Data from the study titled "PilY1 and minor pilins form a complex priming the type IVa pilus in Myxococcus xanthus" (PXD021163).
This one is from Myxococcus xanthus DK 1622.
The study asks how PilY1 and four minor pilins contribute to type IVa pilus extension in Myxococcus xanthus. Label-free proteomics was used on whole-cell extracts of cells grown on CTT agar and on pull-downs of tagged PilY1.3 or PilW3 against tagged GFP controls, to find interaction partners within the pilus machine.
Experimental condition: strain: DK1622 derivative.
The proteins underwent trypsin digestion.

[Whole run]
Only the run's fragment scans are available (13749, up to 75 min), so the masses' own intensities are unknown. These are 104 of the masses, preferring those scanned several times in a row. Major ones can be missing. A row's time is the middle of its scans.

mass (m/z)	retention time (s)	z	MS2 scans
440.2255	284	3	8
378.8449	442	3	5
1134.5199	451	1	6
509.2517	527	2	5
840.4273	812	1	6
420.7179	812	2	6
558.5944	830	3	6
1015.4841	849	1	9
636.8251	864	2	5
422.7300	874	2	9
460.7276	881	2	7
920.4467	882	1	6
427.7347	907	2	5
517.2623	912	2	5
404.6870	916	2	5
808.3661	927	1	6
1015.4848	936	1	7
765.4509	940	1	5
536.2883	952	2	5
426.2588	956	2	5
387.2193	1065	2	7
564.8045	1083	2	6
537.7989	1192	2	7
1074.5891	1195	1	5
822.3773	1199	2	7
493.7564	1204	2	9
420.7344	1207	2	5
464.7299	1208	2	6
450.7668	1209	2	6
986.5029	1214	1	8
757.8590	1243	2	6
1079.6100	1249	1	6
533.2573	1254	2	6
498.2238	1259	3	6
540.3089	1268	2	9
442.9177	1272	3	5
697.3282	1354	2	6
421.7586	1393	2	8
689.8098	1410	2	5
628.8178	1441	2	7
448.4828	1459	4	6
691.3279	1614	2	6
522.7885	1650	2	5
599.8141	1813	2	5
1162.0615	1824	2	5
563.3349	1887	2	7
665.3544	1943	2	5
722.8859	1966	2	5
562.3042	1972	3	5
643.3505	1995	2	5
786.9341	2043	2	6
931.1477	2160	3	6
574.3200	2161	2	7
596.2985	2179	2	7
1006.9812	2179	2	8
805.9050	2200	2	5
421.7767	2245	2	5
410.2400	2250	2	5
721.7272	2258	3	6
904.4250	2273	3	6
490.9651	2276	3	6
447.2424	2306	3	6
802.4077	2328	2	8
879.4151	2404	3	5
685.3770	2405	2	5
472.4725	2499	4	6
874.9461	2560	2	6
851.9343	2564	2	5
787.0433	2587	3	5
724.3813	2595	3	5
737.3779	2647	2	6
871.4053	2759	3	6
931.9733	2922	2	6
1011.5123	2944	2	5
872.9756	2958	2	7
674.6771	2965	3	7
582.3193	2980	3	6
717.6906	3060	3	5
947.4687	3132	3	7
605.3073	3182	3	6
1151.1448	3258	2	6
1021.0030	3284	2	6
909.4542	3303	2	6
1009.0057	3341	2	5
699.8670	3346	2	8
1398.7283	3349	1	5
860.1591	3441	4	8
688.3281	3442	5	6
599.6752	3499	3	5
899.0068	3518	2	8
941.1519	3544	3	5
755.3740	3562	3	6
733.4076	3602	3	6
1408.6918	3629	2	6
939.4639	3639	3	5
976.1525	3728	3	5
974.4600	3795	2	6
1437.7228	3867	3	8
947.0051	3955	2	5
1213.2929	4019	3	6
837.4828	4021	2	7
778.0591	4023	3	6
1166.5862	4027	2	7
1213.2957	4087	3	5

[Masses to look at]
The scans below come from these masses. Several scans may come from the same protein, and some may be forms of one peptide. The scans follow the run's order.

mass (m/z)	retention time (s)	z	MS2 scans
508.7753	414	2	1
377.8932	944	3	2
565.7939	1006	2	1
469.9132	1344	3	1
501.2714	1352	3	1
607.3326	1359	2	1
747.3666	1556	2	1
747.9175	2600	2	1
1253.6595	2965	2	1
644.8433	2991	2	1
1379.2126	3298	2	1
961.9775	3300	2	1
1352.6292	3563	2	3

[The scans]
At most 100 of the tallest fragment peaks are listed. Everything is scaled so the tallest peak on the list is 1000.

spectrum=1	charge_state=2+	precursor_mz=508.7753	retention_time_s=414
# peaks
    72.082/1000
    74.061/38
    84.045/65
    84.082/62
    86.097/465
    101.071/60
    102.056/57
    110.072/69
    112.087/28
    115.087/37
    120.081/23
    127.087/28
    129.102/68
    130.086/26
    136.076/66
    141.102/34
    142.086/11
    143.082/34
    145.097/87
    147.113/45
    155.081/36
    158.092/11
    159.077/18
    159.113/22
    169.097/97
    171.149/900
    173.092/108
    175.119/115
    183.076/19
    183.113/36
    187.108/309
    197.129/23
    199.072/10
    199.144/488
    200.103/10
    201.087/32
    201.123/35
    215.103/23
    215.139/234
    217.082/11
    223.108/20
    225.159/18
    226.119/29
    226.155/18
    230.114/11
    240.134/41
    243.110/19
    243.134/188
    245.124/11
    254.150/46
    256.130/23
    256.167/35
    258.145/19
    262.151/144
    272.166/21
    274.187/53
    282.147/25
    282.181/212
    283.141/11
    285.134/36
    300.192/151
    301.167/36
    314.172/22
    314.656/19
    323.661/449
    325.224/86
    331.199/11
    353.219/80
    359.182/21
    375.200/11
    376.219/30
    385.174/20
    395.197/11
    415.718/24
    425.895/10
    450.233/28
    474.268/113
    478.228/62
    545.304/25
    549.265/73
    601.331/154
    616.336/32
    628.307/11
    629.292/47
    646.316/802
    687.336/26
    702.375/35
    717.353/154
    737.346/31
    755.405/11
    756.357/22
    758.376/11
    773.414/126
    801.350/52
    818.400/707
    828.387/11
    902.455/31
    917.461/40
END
Sequence: VVTAPASESR
Assignment confidence: 0.90
Protein: Fibronectin type III domain protein (MXAN_4796, Q1D315)
What each peak is: 72.082 [immonium V], 74.061 [immonium T], 84.045 [immonium E-H2O], 102.056 [immonium E], 112.087 [immonium R-NH3], 141.102 [int. AP-CO], 145.097 [int. TA-CO], 155.081 [int. TA-H2O], 158.092 [y1-NH3+], 159.077 [int. AS], 169.097 [int. AP], 171.149 [a2+], 173.092 [int. TA], 175.119 [y1+], 183.113 [int. VT-H2O], 199.072 [int. SE-H2O], 199.144 [b2+], 201.123 [int. VT], 217.082 [int. SE], 240.134 [int. APA], 245.124 [y2-NH3+], 256.130 [int. PAS], 262.151 [y2+], 282.181 [b3-H2O+], 300.192 [b3+], 314.656 [y6-H2O++], 323.661 [y6++], 353.219 [b4-H2O+], 359.182 [y7++], 385.174 [int. PASE], 450.233 [y9-H2O++], 478.228 [y4+], 549.265 [y5+], 628.307 [y6-H2O+], 629.292 [y6-NH3+], 646.316 [y6+], 717.353 [y7+], 818.400 [y8+], 917.461 [y9+]

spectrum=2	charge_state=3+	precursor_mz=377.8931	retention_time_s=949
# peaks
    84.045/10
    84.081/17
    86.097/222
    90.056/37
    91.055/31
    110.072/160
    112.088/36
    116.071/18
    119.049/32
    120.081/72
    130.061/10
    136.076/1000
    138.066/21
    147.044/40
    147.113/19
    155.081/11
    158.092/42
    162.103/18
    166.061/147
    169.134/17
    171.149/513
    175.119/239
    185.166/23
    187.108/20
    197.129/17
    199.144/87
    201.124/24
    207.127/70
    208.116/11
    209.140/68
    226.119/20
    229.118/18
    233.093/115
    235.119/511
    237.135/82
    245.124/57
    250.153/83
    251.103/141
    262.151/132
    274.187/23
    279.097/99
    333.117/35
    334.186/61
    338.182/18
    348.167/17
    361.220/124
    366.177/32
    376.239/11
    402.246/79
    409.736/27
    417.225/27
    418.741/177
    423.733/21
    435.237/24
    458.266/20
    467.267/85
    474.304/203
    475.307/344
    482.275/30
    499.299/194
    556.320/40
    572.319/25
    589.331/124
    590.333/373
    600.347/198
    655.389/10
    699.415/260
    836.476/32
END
Sequence: VVPHVTPGAVR
Assignment confidence: 0.99
Protein: Fibronectin type III domain protein (MXAN_4796, Q1D315)
What each peak is: 110.072 [immonium H], 112.088 [immonium R-NH3], 158.092 [y1-NH3+], 171.149 [a2+], 175.119 [y1+], 199.144 [b2+], 226.119 [int. PGA], 250.153 [y5++], 274.187 [y2+], 334.186 [int. VPH], 338.182 [int. HVT], 402.246 [y4+], 409.736 [y8-H2O++], 418.741 [y8++], 435.237 [int. PHVT], 458.266 [y9-H2O++], 467.267 [y9++], 482.275 [y5-NH3+], 499.299 [y5+], 600.347 [y6+], 699.415 [y7+], 836.476 [y8+]

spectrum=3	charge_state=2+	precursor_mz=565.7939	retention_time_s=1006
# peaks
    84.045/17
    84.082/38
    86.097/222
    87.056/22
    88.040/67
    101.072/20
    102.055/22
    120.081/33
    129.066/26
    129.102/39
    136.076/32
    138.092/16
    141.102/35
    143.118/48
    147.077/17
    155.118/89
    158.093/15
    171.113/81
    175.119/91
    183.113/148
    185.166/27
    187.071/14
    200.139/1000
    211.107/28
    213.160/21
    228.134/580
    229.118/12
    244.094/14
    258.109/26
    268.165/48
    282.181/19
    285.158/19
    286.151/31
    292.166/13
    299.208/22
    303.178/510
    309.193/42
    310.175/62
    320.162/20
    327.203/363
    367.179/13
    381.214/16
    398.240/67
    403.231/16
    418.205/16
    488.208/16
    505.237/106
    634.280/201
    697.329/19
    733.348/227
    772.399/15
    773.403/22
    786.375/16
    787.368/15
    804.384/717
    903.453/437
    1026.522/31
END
Sequence: NLVAVESDQR
Assignment confidence: 0.99
Protein: Fibronectin type III domain protein (MXAN_4796, Q1D315)
What each peak is: 84.045 [immonium E-H2O], 86.097 [immonium L/I], 87.056 [a1+], 88.040 [immonium D], 101.072 [immonium Q], 102.055 [immonium E], 143.118 [int. VA-CO], 158.093 [y1-NH3+], 171.113 [int. VA], 175.119 [y1+], 185.166 [int. LV-CO], 200.139 [a2+], 211.107 [b2-NH3+], 213.160 [int. LV], 228.134 [b2+], 229.118 [int. VE], 244.094 [int. DQ], 286.151 [y2-NH3+], 299.208 [a3+], 303.178 [y2+], 309.193 [b3-H2O+], 310.175 [b3-NH3+], 327.203 [b3+], 367.179 [y6++], 381.214 [b4-NH3+], 398.240 [b4+], 418.205 [y3+], 488.208 [y4-NH3+], 505.237 [y4+], 634.280 [y5+], 733.348 [y6+], 786.375 [y7-H2O+], 804.384 [y7+], 903.453 [y8+]

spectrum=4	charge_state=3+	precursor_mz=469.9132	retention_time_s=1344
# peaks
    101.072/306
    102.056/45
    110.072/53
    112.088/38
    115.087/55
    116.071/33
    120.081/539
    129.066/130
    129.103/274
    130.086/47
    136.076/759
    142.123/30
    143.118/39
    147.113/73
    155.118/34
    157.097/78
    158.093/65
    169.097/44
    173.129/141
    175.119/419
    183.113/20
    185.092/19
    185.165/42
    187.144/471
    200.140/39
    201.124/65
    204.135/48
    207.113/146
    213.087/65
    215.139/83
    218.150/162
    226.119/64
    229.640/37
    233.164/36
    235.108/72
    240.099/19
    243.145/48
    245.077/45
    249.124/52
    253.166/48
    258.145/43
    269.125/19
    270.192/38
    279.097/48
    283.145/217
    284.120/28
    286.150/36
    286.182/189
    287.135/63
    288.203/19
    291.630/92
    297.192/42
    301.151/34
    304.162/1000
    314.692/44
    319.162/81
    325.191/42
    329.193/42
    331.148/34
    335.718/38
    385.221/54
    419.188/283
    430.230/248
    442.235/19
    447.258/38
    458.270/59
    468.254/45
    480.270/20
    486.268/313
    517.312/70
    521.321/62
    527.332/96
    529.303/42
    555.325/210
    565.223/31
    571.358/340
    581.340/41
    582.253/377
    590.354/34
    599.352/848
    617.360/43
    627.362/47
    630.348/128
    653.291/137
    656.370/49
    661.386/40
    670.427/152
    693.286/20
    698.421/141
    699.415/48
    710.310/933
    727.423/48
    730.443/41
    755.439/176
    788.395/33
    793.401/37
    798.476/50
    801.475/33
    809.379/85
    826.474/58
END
Sequence: LRDTLVGAYDER
Assignment confidence: 0.99
Protein: Transcriptional regulator MraZ (mraZ, Q1D0S0)
What each peak is: 101.072 [int. GA-CO], 102.056 [immonium E], 112.088 [immonium R-NH3], 129.066 [int. GA], 129.103 [int. VG-CO], 136.076 [immonium Y], 157.097 [int. VG], 158.093 [y1-NH3+], 175.119 [y1+], 207.113 [int. AY-CO], 235.108 [int. AY], 245.077 [int. DE], 253.166 [b2-NH3+], 270.192 [b2+], 279.097 [int. YD], 286.150 [y2-H2O+], 287.135 [y2-NH3+], 291.630 [y4++], 304.162 [y2+], 385.221 [b3+], 419.188 [y3+], 458.270 [a4+], 468.254 [b4-H2O+], 486.268 [b4+], 565.223 [y4-NH3+], 571.358 [a5+], 581.340 [b5-H2O+], 582.253 [y4+], 599.352 [b5+], 653.291 [y5+], 670.427 [a6+], 693.286 [y6-NH3+], 698.421 [b6+], 710.310 [y6+], 755.439 [b7+], 809.379 [y7+], 826.474 [b8+]
Likely also present: TLDPAKPQVQALAVKDGK, 4+, precursor 470.52. Ions: 147.113 [y1+], 204.135 [y2+], 215.139 [b2+], 319.162 [y3+], 447.258 [y4+], 617.360 [y6+], 730.443 [y7+]

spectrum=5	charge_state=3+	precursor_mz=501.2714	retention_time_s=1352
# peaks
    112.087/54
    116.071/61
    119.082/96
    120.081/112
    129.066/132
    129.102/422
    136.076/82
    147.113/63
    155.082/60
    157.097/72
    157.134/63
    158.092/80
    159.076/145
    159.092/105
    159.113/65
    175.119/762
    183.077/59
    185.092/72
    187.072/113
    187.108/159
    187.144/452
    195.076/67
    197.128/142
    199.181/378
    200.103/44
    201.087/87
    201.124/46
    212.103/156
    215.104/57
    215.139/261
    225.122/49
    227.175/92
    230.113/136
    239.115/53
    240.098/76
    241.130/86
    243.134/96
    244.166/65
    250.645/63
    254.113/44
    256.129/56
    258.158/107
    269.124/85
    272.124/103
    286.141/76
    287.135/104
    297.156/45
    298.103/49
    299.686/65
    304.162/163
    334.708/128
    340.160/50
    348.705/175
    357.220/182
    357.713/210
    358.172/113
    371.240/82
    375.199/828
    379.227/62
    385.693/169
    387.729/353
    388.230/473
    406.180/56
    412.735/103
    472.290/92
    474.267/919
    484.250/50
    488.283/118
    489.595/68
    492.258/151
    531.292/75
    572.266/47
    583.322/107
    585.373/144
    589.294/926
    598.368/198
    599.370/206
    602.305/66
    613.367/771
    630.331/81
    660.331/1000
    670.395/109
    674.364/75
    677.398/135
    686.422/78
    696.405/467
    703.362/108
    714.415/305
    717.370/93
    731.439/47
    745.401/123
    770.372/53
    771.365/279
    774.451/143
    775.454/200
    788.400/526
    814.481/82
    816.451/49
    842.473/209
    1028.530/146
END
Sequence: TRLELTQADVAER
Assignment confidence: 0.99
Protein: DNA-binding protein (MXAN_0228, Q1DFR3)
What each peak is: 112.087 [immonium R-NH3], 158.092 [y1-NH3+], 159.076 [int. AD-CO], 175.119 [y1+], 183.077 [int. AE-H2O], 187.072 [int. AD], 187.108 [int. DV-CO], 187.144 [int. LT-CO], 197.128 [int. LT-H2O], 200.103 [int. QA], 201.087 [int. AE], 212.103 [int. TQ-H2O], 215.104 [int. DV], 215.139 [int. LT], 225.122 [int. LE-H2O], 230.113 [int. TQ], 241.130 [b2-NH3+], 243.134 [int. LE], 250.645 [b4++], 258.158 [b2+], 286.141 [int. ADV], 287.135 [y2-NH3+], 304.162 [y2+], 348.705 [b6-H2O++], 357.713 [b6++], 358.172 [y3-NH3+], 371.240 [b3+], 375.199 [y3+], 385.693 [y7-H2O++], 412.735 [b7-H2O++], 474.267 [y4+], 572.266 [y5-NH3+], 585.373 [a5+], 589.294 [y5+], 613.367 [b5+], 660.331 [y6+], 686.422 [a6+], 696.405 [b6-H2O+], 714.415 [b6+], 770.372 [y7-H2O+], 771.365 [y7-NH3+], 814.481 [a7+], 842.473 [b7+], 1028.530 [b9+]

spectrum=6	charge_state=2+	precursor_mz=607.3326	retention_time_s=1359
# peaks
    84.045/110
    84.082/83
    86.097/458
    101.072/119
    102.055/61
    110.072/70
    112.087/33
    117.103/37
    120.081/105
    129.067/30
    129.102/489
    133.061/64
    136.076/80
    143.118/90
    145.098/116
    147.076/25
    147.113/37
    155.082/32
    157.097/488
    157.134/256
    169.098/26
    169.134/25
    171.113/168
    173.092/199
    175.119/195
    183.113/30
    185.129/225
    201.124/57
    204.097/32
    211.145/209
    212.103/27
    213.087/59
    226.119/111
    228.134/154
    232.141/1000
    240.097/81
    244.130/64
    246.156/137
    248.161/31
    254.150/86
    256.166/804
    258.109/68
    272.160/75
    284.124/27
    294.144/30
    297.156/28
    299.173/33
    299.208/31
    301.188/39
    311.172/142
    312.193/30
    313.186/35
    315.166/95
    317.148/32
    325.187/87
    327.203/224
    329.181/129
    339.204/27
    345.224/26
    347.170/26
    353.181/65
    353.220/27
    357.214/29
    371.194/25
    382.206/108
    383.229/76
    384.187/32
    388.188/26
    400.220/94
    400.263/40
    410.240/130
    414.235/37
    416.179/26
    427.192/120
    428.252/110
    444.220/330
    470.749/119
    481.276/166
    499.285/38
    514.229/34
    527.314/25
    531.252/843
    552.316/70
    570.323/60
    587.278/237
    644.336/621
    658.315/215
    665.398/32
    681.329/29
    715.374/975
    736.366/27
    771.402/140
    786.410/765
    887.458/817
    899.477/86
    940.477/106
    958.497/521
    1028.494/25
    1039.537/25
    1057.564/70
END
Sequence: GVVATAAISPDGR
Assignment confidence: 0.99
Protein: WD domain G-beta repeat protein (MXAN_0752, Q1DEA5)
What each peak is: 86.097 [immonium L/I], 112.087 [immonium R-NH3], 129.102 [a2+], 143.118 [int. VA-CO], 145.098 [int. AT-CO], 155.082 [int. AT-H2O], 157.097 [b2+], 157.134 [int. AI-CO], 171.113 [int. VA], 173.092 [int. AT], 175.119 [y1+], 183.113 [int. IS-H2O], 185.129 [int. AI], 201.124 [int. IS], 213.087 [int. PD], 226.119 [int. ATA-H2O], 232.141 [y2+], 244.130 [int. ATA], 254.150 [int. VAT-H2O], 256.166 [b3+], 272.160 [int. VAT], 299.208 [a4+], 315.166 [int. ATAA], 327.203 [b4+], 347.170 [y3+], 357.214 [int. TAAI], 410.240 [b5-H2O+], 427.192 [y4-NH3+], 428.252 [b5+], 444.220 [y4+], 470.749 [y10-H2O++], 481.276 [b6-H2O+], 499.285 [b6+], 514.229 [y5-NH3+], 531.252 [y5+], 552.316 [b7-H2O+], 570.323 [b7+], 644.336 [y6+], 665.398 [b8-H2O+], 715.374 [y7+], 786.410 [y8+], 887.458 [y9+], 940.477 [y10-H2O+], 958.497 [y10+], 1039.537 [b12+], 1057.564 [y11+]

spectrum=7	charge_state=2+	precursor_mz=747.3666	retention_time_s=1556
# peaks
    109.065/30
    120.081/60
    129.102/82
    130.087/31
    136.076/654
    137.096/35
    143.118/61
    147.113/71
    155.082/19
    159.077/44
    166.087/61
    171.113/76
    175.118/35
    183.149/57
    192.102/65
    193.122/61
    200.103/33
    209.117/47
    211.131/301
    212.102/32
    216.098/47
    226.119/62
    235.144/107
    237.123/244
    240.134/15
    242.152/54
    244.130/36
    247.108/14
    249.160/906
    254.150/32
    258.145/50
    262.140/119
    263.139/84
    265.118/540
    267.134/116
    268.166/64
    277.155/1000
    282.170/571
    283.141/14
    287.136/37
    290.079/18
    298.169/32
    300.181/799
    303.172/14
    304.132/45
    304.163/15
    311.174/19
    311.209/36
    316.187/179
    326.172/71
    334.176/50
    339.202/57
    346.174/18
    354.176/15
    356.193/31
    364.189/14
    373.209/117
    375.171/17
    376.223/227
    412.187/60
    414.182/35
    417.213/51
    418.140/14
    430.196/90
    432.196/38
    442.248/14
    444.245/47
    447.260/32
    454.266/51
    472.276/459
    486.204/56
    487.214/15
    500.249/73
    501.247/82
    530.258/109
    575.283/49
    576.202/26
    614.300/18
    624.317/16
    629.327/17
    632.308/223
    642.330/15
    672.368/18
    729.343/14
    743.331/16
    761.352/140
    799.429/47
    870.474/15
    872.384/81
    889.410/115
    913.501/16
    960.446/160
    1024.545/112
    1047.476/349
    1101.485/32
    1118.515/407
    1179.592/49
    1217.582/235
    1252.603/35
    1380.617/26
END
Sequence: LYVASAQEC(+57.02)PLDK
Assignment confidence: 0.99
Protein: Transcriptional regulator MraZ (mraZ, Q1D0S0)
What each peak is: 129.102 [y1-H2O+], 130.087 [y1-NH3+], 136.076 [immonium Y], 143.118 [int. VA-CO], 147.113 [y1+], 159.077 [int. AS], 171.113 [int. VA], 200.103 [int. AQ], 235.144 [int. YV-CO], 240.134 [int. VAS-H2O], 244.130 [y2-H2O+], 249.160 [a2+], 258.145 [int. VAS], 262.140 [y2+], 263.139 [int. YV], 277.155 [b2+], 287.136 [int. SAQ], 290.079 [int. EC(+57.02)], 326.172 [int. PLD], 334.176 [int. YVA], 376.223 [b3+], 418.140 [int. QEC(+57.02)], 447.260 [b4+], 454.266 [y4-H2O+], 472.276 [y4+], 486.204 [int. C(+57.02)PLD], 614.300 [y5-H2O+], 632.308 [y5+], 761.352 [y6+], 872.384 [y7-NH3+], 889.410 [y7+], 960.446 [y8+], 1047.476 [y9+], 1118.515 [y10+], 1217.582 [y11+]

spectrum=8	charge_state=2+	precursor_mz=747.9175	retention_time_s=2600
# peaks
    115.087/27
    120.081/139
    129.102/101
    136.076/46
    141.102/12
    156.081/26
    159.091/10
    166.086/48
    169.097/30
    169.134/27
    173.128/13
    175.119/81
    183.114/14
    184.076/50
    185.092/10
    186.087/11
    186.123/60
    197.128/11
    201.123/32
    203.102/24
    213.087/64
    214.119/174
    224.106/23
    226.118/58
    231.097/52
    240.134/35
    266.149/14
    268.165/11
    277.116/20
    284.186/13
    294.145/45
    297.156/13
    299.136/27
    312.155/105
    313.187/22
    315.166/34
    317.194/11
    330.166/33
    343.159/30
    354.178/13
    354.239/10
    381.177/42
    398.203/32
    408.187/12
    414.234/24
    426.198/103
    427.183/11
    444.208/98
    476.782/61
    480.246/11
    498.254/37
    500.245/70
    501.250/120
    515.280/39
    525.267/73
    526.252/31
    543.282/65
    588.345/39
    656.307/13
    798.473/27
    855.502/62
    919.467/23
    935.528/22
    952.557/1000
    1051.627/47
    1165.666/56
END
Sequence: ETVNVPGPLGTIAAR
Assignment confidence: 0.99
Protein: WD domain G-beta repeat protein (MXAN_0752, Q1DEA5)
What each peak is: 169.134 [int. VP-CO], 173.128 [int. TV-CO], 175.119 [y1+], 183.114 [int. TV-H2O], 186.123 [int. VN-CO], 197.128 [int. VP], 201.123 [int. TV], 203.102 [a2+], 213.087 [b2-H2O+], 214.119 [int. VN], 231.097 [b2+], 268.165 [int. GPL], 297.156 [int. TVN-H2O], 312.155 [b3-H2O+], 313.187 [int. VNV], 315.166 [int. TVN], 317.194 [y3+], 330.166 [b3+], 414.234 [int. TVNV], 426.198 [b4-H2O+], 427.183 [b4-NH3+], 444.208 [b4+], 476.782 [y10++], 515.280 [a5+], 525.267 [b5-H2O+], 526.252 [b5-NH3+], 543.282 [b5+], 588.345 [y6+], 798.473 [y8+], 855.502 [y9+], 935.528 [y10-NH3+], 952.557 [y10+], 1051.627 [y11+], 1165.666 [y12+]

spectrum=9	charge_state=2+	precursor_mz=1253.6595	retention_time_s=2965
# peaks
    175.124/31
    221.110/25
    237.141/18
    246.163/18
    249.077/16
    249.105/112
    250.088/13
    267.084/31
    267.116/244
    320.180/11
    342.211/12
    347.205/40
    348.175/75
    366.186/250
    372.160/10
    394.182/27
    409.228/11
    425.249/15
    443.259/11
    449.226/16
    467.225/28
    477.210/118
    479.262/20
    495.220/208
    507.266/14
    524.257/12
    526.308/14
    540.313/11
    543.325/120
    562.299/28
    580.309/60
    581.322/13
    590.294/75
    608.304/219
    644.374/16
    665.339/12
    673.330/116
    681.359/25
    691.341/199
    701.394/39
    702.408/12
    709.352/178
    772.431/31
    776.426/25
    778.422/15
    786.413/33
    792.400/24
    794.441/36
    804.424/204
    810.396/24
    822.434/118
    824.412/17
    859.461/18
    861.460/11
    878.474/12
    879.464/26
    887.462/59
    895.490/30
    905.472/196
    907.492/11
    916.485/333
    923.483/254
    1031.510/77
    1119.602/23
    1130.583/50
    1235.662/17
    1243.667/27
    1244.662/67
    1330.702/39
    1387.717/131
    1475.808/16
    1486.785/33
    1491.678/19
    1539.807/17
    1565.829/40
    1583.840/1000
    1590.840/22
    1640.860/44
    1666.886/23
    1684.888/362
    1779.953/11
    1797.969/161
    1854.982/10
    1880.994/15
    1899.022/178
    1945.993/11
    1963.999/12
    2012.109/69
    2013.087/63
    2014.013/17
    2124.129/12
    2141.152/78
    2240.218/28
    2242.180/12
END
Sequence: EHVELTLTPVGSLVDGSAGTPVTAR
Assignment confidence: 0.99
Protein: Uncharacterized protein (MXAN_2462, Q1D9J1)
What each peak is: 347.205 [y3+], 467.225 [a4+], 477.210 [b4-H2O+], 479.262 [int. HVEL], 495.220 [b4+], 543.325 [y5+], 580.309 [a5+], 590.294 [b5-H2O+], 608.304 [b5+], 644.374 [y6+], 681.359 [a6+], 691.341 [b6-H2O+], 701.394 [y7+], 709.352 [b6+], 772.431 [y8+], 794.441 [a7+], 804.424 [b7-H2O+], 822.434 [b7+], 859.461 [y9+], 895.490 [a8+], 905.472 [b8-H2O+], 916.485 [y10+], 923.483 [b8+], 1031.510 [y11+], 1119.602 [b10+], 1130.583 [y12+], 1243.667 [y13+], 1244.662 [precursor-H2O++], 1330.702 [y14+], 1387.717 [y15+], 1475.808 [b14+], 1486.785 [y16+], 1565.829 [y17-H2O+], 1583.840 [y17+], 1590.840 [b15+], 1666.886 [y18-H2O+], 1684.888 [y18+], 1779.953 [y19-H2O+], 1797.969 [y19+], 1880.994 [y20-H2O+], 1899.022 [y20+], 1945.993 [b20-H2O+], 1963.999 [b20+], 2012.109 [y21+], 2124.129 [y22-NH3+], 2141.152 [y22+], 2240.218 [y23+]

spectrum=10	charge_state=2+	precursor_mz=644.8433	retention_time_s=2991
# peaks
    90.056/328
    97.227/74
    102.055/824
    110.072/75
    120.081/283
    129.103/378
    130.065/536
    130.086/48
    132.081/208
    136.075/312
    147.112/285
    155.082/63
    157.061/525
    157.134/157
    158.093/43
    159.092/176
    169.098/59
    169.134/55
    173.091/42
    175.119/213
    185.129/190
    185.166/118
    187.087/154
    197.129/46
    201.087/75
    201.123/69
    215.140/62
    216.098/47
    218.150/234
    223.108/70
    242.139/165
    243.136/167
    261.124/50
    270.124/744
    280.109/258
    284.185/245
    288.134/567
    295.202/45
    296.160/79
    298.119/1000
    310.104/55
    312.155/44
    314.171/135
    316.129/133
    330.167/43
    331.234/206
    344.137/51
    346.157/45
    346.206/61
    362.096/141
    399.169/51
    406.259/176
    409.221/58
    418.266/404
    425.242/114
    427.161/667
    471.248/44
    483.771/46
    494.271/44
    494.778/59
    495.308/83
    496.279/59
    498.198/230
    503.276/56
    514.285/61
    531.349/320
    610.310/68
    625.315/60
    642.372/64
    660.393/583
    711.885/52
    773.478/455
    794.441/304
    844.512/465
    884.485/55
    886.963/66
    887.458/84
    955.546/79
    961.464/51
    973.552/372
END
Sequence: EWEALELSLAK
Assignment confidence: 0.99
Protein: Transcriptional regulator MraZ (mraZ, Q1D0S0)
What each peak is: 102.055 [a1+], 129.103 [y1-H2O+], 130.086 [y1-NH3+], 147.112 [y1+], 157.134 [int. AL-CO], 159.092 [immonium W], 173.091 [int. EA-CO], 185.129 [int. AL], 201.087 [int. EA], 201.123 [y2-NH3+], 218.150 [y2+], 288.134 [a2+], 296.160 [int. EAL-H2O], 298.119 [b2-H2O+], 312.155 [int. ELS-H2O], 314.171 [int. EAL], 316.129 [b2+], 330.167 [int. ELS], 331.234 [y3+], 418.266 [y4+], 427.161 [b3-H2O+], 498.198 [b4-H2O+], 531.349 [y5+], 660.393 [y6+], 773.478 [y7+], 844.512 [y8+], 955.546 [y9-H2O+], 973.552 [y9+]

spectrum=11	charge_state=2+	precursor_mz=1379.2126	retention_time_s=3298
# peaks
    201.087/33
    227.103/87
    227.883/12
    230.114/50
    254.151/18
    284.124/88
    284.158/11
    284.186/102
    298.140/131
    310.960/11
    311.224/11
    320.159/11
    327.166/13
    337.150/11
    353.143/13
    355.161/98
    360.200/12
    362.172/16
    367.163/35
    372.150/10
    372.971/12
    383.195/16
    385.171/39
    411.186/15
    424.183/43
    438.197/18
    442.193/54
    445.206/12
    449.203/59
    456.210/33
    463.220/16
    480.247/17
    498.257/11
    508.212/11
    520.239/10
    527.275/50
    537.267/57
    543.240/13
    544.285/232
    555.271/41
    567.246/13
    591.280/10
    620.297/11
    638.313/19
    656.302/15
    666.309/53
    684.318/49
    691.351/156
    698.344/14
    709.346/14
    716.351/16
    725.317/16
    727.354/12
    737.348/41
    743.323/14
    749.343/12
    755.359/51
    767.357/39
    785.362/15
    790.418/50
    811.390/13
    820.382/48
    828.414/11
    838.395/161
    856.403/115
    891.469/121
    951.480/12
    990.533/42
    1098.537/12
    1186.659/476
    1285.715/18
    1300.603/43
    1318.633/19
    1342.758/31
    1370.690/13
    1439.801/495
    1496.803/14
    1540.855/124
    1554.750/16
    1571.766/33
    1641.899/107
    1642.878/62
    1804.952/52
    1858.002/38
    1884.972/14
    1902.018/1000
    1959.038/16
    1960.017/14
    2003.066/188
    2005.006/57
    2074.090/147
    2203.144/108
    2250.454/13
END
Sequence: GPEASIEATPYTTPGVPVVTVFPSGQR
Assignment confidence: 0.99
Protein: Fibronectin type III domain protein (MXAN_4796, Q1D315)
What each peak is: 201.087 [int. EA], 227.103 [int. PE], 254.151 [int. PGV], 284.124 [b3+], 298.140 [int. PEA], 327.166 [a4+], 337.150 [b4-H2O+], 355.161 [b4+], 360.200 [y3+], 362.172 [int. TPY], 385.171 [int. PEAS], 424.183 [b5-H2O+], 442.193 [b5+], 463.220 [int. TPYT], 498.257 [int. PEASI], 537.267 [b6-H2O+], 544.285 [y5+], 555.271 [b6+], 666.309 [b7-H2O+], 684.318 [b7+], 691.351 [y6+], 737.348 [b8-H2O+], 755.359 [b8+], 790.418 [y7+], 828.414 [a9+], 838.395 [b9-H2O+], 856.403 [b9+], 891.469 [y8+], 990.533 [y9+], 1186.659 [y11+], 1285.715 [y12+], 1300.603 [b13-H2O+], 1318.633 [b13+], 1342.758 [y13+], 1370.690 [precursor-NH3++], 1439.801 [y14+], 1540.855 [y15+], 1571.766 [b16+], 1641.899 [y16+], 1804.952 [y17+], 1884.972 [y18-NH3+], 1902.018 [y18+], 2003.066 [y19+], 2074.090 [y20+], 2203.144 [y21+]

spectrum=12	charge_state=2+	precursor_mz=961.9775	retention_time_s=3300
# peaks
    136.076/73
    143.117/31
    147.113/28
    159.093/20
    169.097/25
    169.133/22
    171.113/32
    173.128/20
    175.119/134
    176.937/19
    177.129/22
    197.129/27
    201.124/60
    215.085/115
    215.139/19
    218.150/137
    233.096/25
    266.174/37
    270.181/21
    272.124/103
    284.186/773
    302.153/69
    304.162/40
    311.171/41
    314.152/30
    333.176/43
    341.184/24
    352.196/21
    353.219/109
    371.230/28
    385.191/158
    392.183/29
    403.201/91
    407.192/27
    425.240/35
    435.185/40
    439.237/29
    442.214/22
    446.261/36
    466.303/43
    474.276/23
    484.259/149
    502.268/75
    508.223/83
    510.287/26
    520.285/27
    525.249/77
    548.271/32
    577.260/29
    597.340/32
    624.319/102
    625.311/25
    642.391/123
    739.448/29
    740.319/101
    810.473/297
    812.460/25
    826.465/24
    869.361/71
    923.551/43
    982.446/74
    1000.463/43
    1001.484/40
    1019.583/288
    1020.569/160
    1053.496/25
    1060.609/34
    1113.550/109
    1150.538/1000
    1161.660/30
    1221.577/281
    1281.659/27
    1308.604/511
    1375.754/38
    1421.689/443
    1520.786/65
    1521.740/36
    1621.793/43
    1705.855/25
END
Sequence: GLMTVLSAPALEYGSEER
Assignment confidence: 0.99
Protein: WD domain G-beta repeat protein (MXAN_0752, Q1DEA5)
What each peak is: 136.076 [immonium Y], 143.117 [a2+], 169.097 [int. AP], 171.113 [b2+], 173.128 [int. TV-CO], 175.119 [y1+], 201.124 [int. TV], 215.085 [int. MT-H2O], 233.096 [int. MT], 302.153 [b3+], 304.162 [y2+], 353.219 [int. APAL], 371.230 [int. VLSA], 385.191 [b4-H2O+], 403.201 [b4+], 474.276 [a5+], 484.259 [b5-H2O+], 502.268 [b5+], 577.260 [y5+], 597.340 [b6-H2O+], 740.319 [y6+], 869.361 [y7+], 982.446 [y8+], 1053.496 [y9+], 1150.538 [y10+], 1221.577 [y11+], 1308.604 [y12+], 1421.689 [y13+], 1621.793 [y15+]

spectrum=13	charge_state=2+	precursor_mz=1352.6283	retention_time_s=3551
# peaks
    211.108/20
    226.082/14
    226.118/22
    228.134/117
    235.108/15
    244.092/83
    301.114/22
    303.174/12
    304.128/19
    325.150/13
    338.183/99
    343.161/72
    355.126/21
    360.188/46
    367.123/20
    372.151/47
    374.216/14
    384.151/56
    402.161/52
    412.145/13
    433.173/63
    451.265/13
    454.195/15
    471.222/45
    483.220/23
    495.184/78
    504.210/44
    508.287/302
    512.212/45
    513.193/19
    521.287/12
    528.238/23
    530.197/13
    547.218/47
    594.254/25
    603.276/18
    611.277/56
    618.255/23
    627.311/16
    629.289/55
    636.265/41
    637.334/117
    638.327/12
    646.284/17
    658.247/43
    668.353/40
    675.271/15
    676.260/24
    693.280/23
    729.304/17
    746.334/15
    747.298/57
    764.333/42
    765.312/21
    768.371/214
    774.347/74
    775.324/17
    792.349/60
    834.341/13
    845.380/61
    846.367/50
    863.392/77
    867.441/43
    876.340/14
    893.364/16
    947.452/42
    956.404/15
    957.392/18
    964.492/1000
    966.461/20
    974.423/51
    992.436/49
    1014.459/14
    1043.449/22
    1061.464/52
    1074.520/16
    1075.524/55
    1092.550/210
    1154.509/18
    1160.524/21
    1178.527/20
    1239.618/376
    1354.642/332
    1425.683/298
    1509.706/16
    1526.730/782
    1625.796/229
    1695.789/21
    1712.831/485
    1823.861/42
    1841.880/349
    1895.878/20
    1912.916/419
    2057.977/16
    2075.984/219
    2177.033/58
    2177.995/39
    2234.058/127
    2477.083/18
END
Sequence: VQDQGTYAESVTADFQPVMEGLYR
Assignment confidence: 0.99
Protein: Uncharacterized protein (MXAN_2462, Q1D9J1)
What each peak is: 211.108 [b2-NH3+], 226.118 [int. QP], 228.134 [b2+], 235.108 [int. YA], 244.092 [int. QD], 301.114 [int. DQG], 325.150 [b3-H2O+], 338.183 [y2+], 343.161 [b3+], 372.151 [int. QDQ], 402.161 [int. DQGT], 451.265 [y3+], 454.195 [b4-NH3+], 471.222 [b4+], 508.287 [y4+], 528.238 [b5+], 611.277 [b6-H2O+], 629.289 [b6+], 637.334 [y5+], 768.371 [y6+], 774.347 [b7-H2O+], 775.324 [b7-NH3+], 792.349 [b7+], 845.380 [b8-H2O+], 846.367 [b8-NH3+], 863.392 [b8+], 867.441 [y7+], 947.452 [y8-NH3+], 964.492 [y8+], 974.423 [b9-H2O+], 992.436 [b9+], 1061.464 [b10-H2O+], 1075.524 [y9-NH3+], 1092.550 [y9+], 1160.524 [b11-H2O+], 1178.527 [b11+], 1239.618 [y10+], 1354.642 [y11+], 1425.683 [y12+], 1509.706 [y13-NH3+], 1526.730 [y13+], 1625.796 [y14+], 1695.789 [y15-NH3+], 1712.831 [y15+], 1823.861 [y16-H2O+], 1841.880 [y16+], 1895.878 [y17-NH3+], 1912.916 [y17+], 2057.977 [y18-H2O+], 2075.984 [y18+], 2177.033 [y19+], 2234.058 [y20+]

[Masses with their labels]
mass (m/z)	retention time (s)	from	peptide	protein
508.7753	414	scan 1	VVTAPASESR	Fibronectin type III domain protein (Q1D315)
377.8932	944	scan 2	VVPHVTPGAVR	Fibronectin type III domain protein (Q1D315)
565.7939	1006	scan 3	NLVAVESDQR	Fibronectin type III domain protein (Q1D315)
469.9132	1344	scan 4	LRDTLVGAYDER	mraZ
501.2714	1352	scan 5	TRLELTQADVAER	DNA-binding protein (Q1DFR3)
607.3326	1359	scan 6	GVVATAAISPDGR	WD domain G-beta repeat protein (Q1DEA5)
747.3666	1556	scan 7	LYVASAQEC(+57.02)PLDK	mraZ
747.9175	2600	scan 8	ETVNVPGPLGTIAAR	WD domain G-beta repeat protein (Q1DEA5)
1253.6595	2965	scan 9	EHVELTLTPVGSLVDGSAGTPVTAR	Uncharacterized protein (Q1D9J1)
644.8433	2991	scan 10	EWEALELSLAK	mraZ
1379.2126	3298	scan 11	GPEASIEATPYTTPGVPVVTVFPSGQR	Fibronectin type III domain protein (Q1D315)
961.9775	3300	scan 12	GLMTVLSAPALEYGSEER	WD domain G-beta repeat protein (Q1DEA5)
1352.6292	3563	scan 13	VQDQGTYAESVTADFQPVMEGLYR	Uncharacterized protein (Q1D9J1)

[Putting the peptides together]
- Scans 1, 2, 3 and 11: 4 peptides of Fibronectin type III domain protein (MXAN_4796, Q1D315). These scans cover residues 68-77, 111-131 and 196-222 of its 391 residues.
- Scans 4, 7 and 10: 3 peptides of Transcriptional regulator MraZ (mraZ, Q1D0S0). These scans cover residues 22-33, 51-61 and 75-87 of its 150 residues.
- Scans 6, 8 and 12: 3 peptides of WD domain G-beta repeat protein (MXAN_0752, Q1DEA5). These scans cover residues 174-191, 285-299 and 448-460 of its 547 residues.
- Scans 9 and 13: 2 peptides of Uncharacterized protein (MXAN_2462, Q1D9J1). These scans cover residues 200-224 and 262-285 of its 293 residues.